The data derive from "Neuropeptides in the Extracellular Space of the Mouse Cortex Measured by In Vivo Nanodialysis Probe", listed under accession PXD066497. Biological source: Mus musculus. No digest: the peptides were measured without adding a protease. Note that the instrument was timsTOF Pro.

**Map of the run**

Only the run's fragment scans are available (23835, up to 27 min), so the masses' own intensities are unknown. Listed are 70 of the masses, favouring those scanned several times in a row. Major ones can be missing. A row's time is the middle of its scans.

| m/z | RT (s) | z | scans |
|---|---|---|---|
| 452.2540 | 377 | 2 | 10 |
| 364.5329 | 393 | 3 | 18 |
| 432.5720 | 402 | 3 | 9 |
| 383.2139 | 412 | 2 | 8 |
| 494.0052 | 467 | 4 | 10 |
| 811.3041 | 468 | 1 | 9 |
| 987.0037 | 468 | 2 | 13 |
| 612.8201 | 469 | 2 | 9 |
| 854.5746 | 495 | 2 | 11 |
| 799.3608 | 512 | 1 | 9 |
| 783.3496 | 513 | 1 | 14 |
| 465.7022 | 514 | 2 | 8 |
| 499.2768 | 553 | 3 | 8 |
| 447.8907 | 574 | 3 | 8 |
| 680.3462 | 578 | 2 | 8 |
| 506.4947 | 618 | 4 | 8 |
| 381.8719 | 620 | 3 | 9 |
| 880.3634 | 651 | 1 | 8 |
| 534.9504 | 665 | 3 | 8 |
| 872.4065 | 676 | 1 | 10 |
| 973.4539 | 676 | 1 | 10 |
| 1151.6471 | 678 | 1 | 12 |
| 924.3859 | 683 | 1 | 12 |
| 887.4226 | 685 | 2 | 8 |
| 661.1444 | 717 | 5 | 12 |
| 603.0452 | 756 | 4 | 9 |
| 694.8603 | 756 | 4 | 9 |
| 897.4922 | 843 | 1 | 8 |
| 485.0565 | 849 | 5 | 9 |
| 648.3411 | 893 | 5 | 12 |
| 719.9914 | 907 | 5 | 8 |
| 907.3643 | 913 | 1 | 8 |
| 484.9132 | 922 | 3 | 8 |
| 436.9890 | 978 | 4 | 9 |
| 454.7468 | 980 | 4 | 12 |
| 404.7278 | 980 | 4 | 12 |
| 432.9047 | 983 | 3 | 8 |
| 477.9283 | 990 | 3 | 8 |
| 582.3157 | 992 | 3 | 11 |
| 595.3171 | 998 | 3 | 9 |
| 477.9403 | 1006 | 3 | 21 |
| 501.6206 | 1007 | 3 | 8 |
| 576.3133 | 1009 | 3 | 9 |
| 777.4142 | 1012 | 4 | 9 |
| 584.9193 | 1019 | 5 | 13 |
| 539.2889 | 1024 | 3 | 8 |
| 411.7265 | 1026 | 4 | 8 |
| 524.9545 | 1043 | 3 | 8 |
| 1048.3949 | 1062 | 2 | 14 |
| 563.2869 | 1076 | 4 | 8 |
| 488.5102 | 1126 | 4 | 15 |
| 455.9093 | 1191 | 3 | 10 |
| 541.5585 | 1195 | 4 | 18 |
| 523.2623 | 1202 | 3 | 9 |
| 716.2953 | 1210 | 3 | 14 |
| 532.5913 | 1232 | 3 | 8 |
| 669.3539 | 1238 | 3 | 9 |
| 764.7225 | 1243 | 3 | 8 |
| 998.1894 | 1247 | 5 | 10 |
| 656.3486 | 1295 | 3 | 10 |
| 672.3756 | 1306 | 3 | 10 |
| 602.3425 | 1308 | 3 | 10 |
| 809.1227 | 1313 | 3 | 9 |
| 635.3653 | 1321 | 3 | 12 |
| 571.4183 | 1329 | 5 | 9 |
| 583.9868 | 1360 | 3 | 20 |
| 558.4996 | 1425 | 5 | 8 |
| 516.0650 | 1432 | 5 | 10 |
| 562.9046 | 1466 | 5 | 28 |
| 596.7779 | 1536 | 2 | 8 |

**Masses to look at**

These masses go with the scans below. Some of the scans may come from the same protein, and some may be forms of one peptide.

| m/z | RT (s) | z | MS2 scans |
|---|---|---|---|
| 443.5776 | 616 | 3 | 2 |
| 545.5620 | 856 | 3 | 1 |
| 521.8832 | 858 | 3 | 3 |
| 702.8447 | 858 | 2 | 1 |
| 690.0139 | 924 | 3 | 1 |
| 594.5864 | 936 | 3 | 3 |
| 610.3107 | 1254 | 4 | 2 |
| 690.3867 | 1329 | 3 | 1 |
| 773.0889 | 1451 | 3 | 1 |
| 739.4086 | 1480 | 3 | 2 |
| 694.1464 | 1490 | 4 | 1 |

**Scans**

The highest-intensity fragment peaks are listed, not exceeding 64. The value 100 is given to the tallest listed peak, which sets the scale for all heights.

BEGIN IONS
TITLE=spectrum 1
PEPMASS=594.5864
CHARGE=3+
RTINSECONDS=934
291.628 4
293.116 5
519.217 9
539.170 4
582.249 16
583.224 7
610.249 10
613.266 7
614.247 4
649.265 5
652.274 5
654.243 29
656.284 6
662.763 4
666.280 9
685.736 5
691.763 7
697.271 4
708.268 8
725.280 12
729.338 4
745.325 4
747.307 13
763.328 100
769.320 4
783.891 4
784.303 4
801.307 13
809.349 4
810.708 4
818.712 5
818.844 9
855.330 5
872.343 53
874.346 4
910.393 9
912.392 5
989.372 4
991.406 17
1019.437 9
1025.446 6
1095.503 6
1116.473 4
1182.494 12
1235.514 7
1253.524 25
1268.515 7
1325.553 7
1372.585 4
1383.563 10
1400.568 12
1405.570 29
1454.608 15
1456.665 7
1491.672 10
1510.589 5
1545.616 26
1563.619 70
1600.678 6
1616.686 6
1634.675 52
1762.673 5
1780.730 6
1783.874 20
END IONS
Annotated peaks:
519.217,y4
666.280,y5 +F
763.328,y6 +P
910.393,y7 +F
1025.446,y8 +D
1268.515,y10 +NE
1405.570,y11 +H
1563.619,y13 +AS
1634.675,y14 +A
872.343,b8
1019.437,b9 +F
1116.473,b10 +P
1400.568,b12 +FH
1600.678,b14 +AE
293.116,y2-H2O
745.325,y6-H2O
1545.616,y13-H2O
1616.686,y14-H2O
809.349,y14-NH3++
855.330,b8-NH3
1383.563,b12-NH3
1454.608,b13-NH3
Suggested sequence: FAASHNEDFPFHAEY (99%)
Protein: aldose reductase (Akr1b10, Q8BIV6)

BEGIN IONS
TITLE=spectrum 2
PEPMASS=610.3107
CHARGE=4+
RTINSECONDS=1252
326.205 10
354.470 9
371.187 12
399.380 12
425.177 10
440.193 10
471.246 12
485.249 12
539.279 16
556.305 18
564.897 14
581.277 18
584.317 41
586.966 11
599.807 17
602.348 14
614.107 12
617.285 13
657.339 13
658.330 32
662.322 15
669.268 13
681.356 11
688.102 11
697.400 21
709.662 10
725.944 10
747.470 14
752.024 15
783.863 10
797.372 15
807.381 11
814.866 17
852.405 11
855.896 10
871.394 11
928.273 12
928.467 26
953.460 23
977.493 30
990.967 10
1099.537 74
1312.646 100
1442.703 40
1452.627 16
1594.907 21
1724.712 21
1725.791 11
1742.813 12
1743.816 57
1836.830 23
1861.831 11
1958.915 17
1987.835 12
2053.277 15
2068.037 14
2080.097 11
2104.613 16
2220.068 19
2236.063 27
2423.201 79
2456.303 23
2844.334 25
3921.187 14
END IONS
Annotated peaks:
1099.537,y9
599.807,y10++ +V
1312.646,y11 +N
581.277,y14+++ +NWE
977.493,y16++ +VI
2068.037,y17 +N
485.249,b4
584.317,b5 +V
697.400,b6 +I
2236.063,y18-H2O
Suggested sequence: AIWNVINWENVTERYTACKK (90%)
Protein: Superoxide dismutase [Mn], mitochondrial (Sod2, P09671)

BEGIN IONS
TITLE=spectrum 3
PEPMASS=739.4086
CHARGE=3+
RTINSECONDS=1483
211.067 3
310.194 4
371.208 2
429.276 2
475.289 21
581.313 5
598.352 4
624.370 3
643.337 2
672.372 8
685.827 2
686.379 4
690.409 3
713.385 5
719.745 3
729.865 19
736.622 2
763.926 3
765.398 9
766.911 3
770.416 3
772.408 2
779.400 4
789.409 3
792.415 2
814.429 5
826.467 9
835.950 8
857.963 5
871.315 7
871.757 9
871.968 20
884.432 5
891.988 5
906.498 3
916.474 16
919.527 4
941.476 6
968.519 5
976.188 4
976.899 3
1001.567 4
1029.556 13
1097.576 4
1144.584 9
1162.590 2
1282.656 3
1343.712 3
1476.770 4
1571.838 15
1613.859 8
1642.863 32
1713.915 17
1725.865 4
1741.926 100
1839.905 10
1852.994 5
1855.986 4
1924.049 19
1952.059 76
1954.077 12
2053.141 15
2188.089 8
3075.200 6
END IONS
Annotated peaks:
475.289,y4
916.474,b7
1029.556,b8 +L
1144.584,b9 +D
1343.712,b11 +KA
729.865,b12++ +D
1571.838,b13 +I
1642.863,b14 +A
1741.926,b15 +V
1952.059,b17 +PL
1001.567,a8
Suggested sequence: IARFWNQLDKADIAVPLVF (99%)
Protein: Microtubule-associated protein 6 (Map6, Q7TSJ2)

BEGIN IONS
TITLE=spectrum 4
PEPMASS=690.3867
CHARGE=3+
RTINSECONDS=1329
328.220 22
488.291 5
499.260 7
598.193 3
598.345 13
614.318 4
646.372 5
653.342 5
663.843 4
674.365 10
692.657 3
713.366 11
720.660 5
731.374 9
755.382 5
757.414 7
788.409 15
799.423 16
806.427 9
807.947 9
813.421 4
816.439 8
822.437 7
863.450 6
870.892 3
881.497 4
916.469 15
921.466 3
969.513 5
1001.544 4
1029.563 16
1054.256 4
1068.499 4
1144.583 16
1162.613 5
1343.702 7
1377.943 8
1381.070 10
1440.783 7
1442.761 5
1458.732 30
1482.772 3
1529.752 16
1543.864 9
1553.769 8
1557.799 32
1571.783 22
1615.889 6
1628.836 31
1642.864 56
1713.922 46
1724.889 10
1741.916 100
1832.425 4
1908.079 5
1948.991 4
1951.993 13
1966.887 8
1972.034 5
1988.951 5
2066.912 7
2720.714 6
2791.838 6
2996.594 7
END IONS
Compared with scan 3, this peptide measures about 147.07 Da lighter. The peaks in common include that scan's b7, b8, b9, b11, b14 and b15. Moved by the same mass: that scan's y4 to 328.220 (y3 here).
Annotated peaks:
328.220,y3 +PLV
488.291,b4
674.365,b5 +W
788.409,b6 +N
916.469,b7 +Q
1029.563,b8 +L
1144.583,b9 +D
1343.702,b11 +KA
1458.732,b12 +D
1642.864,b14 +IA
1741.916,b15 +V
969.513,y17-H2O++
663.843,b11-NH3++
813.421,b14-NH3++
1724.889,b15-NH3
646.372,a5
1713.922,a15
Suggested sequence: IARFWNQLDKADIAVPLV (99%)
Protein: Microtubule-associated protein 6 (Map6, Q7TSJ2)

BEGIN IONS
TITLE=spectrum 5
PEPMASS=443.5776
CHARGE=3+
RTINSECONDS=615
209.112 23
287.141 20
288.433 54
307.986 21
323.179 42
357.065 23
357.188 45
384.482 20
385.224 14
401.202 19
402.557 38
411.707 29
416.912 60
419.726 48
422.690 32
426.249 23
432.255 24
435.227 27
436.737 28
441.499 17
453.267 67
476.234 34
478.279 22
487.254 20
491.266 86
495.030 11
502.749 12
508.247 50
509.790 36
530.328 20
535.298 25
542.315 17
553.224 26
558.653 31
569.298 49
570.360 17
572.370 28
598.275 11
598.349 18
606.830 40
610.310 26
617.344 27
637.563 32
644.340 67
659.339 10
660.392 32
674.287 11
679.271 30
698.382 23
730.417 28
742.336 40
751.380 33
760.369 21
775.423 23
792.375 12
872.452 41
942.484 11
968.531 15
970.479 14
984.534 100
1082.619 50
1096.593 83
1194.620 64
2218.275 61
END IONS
Annotated peaks: -
Suggested sequence: unassigned

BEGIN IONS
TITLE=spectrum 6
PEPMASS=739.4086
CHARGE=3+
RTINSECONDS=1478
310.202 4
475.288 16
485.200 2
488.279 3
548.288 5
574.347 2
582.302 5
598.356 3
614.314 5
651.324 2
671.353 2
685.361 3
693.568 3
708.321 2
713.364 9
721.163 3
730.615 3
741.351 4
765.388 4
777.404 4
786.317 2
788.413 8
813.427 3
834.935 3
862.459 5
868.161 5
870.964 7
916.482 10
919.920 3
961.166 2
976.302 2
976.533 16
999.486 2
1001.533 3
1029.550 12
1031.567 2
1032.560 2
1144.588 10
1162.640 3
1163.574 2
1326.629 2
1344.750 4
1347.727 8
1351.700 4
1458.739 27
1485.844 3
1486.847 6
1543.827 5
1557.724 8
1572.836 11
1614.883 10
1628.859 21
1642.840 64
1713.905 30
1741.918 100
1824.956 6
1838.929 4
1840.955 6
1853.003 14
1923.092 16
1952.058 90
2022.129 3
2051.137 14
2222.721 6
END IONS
Same precursor as scan 3 and at about the same time. The peaks in common include scan 3's b7, b8, b9, b14, b15, b17 and y4.
Annotated peaks:
475.288,y4
574.347,y5 +V
788.413,b6
916.482,b7 +Q
1029.550,b8 +L
1144.588,b9 +D
1458.739,b12 +KAD
1642.840,b14 +IA
1741.918,b15 +V
1952.058,b17 +PL
976.533,b17++
2051.137,b18 +V
777.404,b13-H2O++
813.427,b14-NH3++
862.459,b15-H2O++
Suggested sequence: IARFWNQLDKADIAVPLVF (98%)
Protein: Microtubule-associated protein 6 (Map6, Q7TSJ2)

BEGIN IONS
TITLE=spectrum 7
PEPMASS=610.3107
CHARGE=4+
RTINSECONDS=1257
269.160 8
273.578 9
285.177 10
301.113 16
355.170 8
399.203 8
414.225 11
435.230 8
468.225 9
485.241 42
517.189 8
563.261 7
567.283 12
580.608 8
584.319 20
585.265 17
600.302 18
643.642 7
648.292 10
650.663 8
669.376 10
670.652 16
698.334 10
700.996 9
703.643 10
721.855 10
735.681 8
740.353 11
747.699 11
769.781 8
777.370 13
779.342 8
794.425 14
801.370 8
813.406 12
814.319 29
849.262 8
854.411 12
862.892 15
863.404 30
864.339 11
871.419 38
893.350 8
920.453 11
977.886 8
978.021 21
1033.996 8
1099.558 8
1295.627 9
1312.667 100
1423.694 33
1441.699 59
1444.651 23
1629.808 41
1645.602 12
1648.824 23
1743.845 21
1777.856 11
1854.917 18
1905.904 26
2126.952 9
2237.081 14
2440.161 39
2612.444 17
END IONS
Same precursor as scan 2 and at about the same time. Shared peaks include scan 2's b5, y9 and y11.
Annotated peaks:
1099.558,y9
1312.667,y11 +NV
1441.699,y12 +E
871.419,y14++ +NW
1854.917,y15 +I
584.319,b5
1295.627,y11-NH3
2237.081,y18-NH3
468.225,b4-NH3
794.425,b7-NH3
1423.694,b12-NH3
Suggested sequence: AIWNVINWENVTERYTACKK (90%)
Protein: Superoxide dismutase [Mn], mitochondrial (Sod2, P09671)

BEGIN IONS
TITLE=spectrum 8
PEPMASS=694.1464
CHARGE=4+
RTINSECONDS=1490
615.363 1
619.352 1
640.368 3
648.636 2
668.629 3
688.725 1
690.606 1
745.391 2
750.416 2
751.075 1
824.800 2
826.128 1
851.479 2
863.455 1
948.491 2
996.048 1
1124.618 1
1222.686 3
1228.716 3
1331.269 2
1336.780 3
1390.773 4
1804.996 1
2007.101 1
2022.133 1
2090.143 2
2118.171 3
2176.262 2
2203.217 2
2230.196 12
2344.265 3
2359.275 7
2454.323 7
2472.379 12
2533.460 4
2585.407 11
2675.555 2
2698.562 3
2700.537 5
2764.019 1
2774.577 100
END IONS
Annotated peaks: -
Suggested sequence: no confident match

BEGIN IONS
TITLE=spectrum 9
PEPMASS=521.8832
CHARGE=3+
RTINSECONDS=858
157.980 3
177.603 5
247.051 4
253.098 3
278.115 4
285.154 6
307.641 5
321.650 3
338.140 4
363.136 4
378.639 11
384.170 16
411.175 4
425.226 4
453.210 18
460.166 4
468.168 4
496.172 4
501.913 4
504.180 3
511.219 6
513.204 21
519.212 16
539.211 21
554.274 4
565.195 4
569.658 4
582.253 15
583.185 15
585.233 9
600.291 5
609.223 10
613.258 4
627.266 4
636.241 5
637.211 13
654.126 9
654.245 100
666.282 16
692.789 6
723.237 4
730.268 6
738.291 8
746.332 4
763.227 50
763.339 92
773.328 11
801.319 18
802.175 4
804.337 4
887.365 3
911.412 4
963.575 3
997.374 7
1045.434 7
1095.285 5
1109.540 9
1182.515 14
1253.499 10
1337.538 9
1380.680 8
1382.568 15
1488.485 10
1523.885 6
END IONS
Relative to scan 1, the neutral mass is about 218.11 Da lighter. The peaks in common include scan 1's y4, y5 and y6. Shifted by that mass: scan 1's b8 to 654.245 (b6 here), b9 to 801.319 (b7 here), b14 to 1382.568 (b12 here).
Annotated peaks:
519.212,y4
666.282,y5 +F
763.339,y6 +P
539.211,b5
654.245,b6 +D
801.319,b7 +F
1045.434,b9 +PF
1182.515,b10 +H
627.266,b11++ +A
1382.568,b12 +E
738.291,y12-NH3++
636.241,b6-H2O
637.211,b6-NH3
Suggested sequence: ASHNEDFPFHAEY (99%)
Protein: aldose reductase (Akr1b10, Q8BIV6)

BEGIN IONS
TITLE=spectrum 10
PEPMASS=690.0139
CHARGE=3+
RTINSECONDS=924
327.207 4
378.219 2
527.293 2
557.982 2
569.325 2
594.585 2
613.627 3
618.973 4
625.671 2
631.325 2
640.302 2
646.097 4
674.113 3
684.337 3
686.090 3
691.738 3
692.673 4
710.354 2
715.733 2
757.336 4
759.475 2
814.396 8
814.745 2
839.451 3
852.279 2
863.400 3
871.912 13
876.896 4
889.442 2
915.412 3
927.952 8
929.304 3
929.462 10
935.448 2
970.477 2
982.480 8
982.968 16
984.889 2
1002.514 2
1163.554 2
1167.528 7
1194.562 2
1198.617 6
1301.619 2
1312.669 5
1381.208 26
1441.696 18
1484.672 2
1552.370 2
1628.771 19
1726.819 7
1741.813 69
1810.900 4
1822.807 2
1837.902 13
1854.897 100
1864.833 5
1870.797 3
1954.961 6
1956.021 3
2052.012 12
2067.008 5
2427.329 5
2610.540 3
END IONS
Compared with scan 7, the neutral mass is about 370.19 Da lighter. Shared peaks include that scan's y11, y12 and y15.
Annotated peaks:
378.219,y3 +CKK
1198.617,y10
1312.669,y11 +N
1441.696,y12 +E
814.396,y13++ +W
1741.813,y14 +N
1854.897,y15 +I
927.952,y15++
618.973,y15+++
327.207,b3 +NVI
1837.902,y15-NH3
684.337,precursor-NH3+++
Suggested sequence: NVINWENVTERYTACKK (90%)
Protein: Superoxide dismutase [Mn], mitochondrial (Sod2, P09671)

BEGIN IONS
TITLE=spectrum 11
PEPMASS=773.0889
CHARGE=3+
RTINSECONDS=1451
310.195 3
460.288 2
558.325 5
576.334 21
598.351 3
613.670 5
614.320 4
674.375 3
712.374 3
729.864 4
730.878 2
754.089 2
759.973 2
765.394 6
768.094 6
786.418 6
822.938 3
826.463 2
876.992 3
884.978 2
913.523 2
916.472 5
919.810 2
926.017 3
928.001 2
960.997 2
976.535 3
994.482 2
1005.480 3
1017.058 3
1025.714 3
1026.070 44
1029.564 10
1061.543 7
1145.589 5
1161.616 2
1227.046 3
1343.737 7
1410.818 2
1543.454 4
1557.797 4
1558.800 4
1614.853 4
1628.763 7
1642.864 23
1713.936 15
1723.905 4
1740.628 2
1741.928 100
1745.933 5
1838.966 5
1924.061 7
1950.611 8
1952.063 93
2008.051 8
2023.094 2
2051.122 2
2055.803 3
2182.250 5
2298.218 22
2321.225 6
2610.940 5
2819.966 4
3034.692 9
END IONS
Compared with scan 3, this peptide measures about 101.04 Da heavier. Recurring here: that scan's b7, b8, b11, b12++, b14, b15 and b17. Moved by the same mass: scan 3's y4 to 576.334 (y5 here).
Annotated peaks:
576.334,y5
674.375,b5
916.472,b7 +NQ
1029.564,b8 +L
1343.737,b11 +DKA
729.864,b12++ +D
786.418,b13++ +I
1642.864,b14 +A
1741.928,b15 +V
1838.966,b16 +P
1952.063,b17 +L
976.535,b17++
2051.122,b18 +V
1026.070,b18++
558.325,y5-H2O
1723.905,b15-H2O
1017.058,b18-H2O++
1713.936,a15
1924.061,a17
Suggested sequence: IARFWNQLDKADIAVPLVFT (99%)
Protein: Microtubule-associated protein 6 (Map6, Q7TSJ2)

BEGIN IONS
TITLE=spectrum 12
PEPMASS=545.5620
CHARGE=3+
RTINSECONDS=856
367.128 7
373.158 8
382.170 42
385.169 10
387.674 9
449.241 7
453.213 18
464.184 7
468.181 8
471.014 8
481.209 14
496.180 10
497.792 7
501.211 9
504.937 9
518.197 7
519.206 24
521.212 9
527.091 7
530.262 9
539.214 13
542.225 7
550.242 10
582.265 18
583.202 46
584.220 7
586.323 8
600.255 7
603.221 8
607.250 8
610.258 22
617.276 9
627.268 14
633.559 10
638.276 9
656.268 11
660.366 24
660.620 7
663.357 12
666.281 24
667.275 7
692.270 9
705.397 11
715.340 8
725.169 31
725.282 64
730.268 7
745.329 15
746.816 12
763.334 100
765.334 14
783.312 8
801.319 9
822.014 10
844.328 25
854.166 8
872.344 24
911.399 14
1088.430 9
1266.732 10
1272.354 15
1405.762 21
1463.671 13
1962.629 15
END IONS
Relative to scan 9, this peptide measures about 71.04 Da heavier. Recurring here: that scan's y4, y5 and y6. Moved by the same mass: that scan's b5 to 610.258 (b6 here), b6 to 725.282 (b7 here), b7 to 872.344 (b8 here).
Annotated peaks:
519.206,y4
666.281,y5 +F
763.334,y6 +P
382.170,y6++
746.816,y12++
481.209,b5
610.258,b6 +E
725.282,b7 +D
872.344,b8 +F
627.268,b11++ +PFH
501.211,y4-H2O
745.329,y6-H2O
373.158,y6-H2O++
464.184,b5-NH3
453.213,a5
468.181,SHNE internal
582.265,PFHAE internal
Suggested sequence: AASHNEDFPFHAEY (99%)
Protein: aldose reductase (Akr1b10, Q8BIV6)

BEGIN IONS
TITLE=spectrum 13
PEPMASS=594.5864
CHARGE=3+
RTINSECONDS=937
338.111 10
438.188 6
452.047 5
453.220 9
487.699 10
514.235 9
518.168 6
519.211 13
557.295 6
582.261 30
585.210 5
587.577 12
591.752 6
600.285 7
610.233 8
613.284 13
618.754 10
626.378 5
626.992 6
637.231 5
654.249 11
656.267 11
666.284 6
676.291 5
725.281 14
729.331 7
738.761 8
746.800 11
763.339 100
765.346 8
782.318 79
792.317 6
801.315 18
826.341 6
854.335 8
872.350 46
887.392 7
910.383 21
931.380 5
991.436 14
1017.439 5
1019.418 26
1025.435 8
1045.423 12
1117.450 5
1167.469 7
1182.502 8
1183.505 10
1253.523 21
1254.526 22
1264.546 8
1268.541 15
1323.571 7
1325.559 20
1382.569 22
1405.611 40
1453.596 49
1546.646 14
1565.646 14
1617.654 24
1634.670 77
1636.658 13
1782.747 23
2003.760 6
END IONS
The same precursor as scan 1 and at about the same time. The peaks in common include that scan's b8, b9, y4, y5, y6, y8, y10 and y14.
Annotated peaks:
519.211,y4
666.284,y5 +F
763.339,y6 +P
1025.435,y8 +DF
1268.541,y10 +NE
746.800,y12++ +SH
782.318,y13++ +A
1634.670,y14 +A
514.235,b5
872.350,b8 +NED
1019.418,b9 +F
1546.646,y13-NH3
1617.654,y14-NH3
854.335,b8-H2O
1382.569,b12-H2O
1453.596,b13-H2O
792.317,b14-NH3++
453.220,PFHA internal
582.261,PFHAE internal
Suggested sequence: FAASHNEDFPFHAEY (99%)
Protein: aldose reductase (Akr1b10, Q8BIV6)

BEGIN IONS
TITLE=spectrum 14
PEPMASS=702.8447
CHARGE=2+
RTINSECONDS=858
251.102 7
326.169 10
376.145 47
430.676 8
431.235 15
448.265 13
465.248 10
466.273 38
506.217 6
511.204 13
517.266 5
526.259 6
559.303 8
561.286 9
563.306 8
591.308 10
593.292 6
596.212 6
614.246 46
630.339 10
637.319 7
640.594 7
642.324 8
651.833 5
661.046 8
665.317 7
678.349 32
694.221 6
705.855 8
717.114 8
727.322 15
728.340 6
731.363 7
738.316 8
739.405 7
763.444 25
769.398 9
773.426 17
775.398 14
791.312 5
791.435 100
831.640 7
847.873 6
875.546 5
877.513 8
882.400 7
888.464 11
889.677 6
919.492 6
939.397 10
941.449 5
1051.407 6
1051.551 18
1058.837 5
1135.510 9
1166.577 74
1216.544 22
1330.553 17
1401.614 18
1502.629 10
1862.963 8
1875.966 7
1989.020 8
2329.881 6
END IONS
Annotated peaks:
614.246,y5
727.322,y6 +L
939.397,y8 +PD
466.273,b4
678.349,b6 +PD
791.435,b7 +L
1051.551,b9 +PY
1166.577,b10 +D
665.317,b11++ +Y
448.265,b4-H2O
773.426,b7-H2O
517.266,b9-H2O++
763.444,a7
326.169,LPD internal
376.145,PYD internal
Suggested sequence: KHSLPDLPYDYG (99%)
Protein: Superoxide dismutase [Mn], mitochondrial (Sod2, P09671)

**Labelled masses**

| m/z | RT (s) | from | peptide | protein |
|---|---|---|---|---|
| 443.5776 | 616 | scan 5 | unlabelled | - |
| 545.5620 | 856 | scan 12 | AASHNEDFPFHAEY | Akr1b10 |
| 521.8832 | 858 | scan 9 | ASHNEDFPFHAEY | Akr1b10 |
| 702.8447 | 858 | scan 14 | KHSLPDLPYDYG | Sod2 |
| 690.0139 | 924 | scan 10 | NVINWENVTERYTACKK | Sod2 |
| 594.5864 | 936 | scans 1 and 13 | FAASHNEDFPFHAEY | Akr1b10 |
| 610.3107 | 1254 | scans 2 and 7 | AIWNVINWENVTERYTACKK | Sod2 |
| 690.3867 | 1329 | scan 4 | IARFWNQLDKADIAVPLV | Map6 |
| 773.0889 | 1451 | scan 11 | IARFWNQLDKADIAVPLVFT | Map6 |
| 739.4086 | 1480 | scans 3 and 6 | IARFWNQLDKADIAVPLVF | Map6 |
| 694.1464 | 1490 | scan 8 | unlabelled | - |

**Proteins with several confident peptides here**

- Scans 1, 9, 12 and 13: 3 peptides of aldose reductase (Akr1b10, Q8BIV6). These scans cover residues 302-316 of its 316 residues.
- Scans 2, 7, 10 and 14: 3 peptides of Superoxide dismutase [Mn], mitochondrial (Sod2, P09671). These scans cover residues 25-36 and 203-222 of its 222 residues.
- Scans 3, 4, 6 and 11: 3 peptides of Microtubule-associated protein 6 (Map6, Q7TSJ2). These scans cover residues 12-31 of its 906 residues.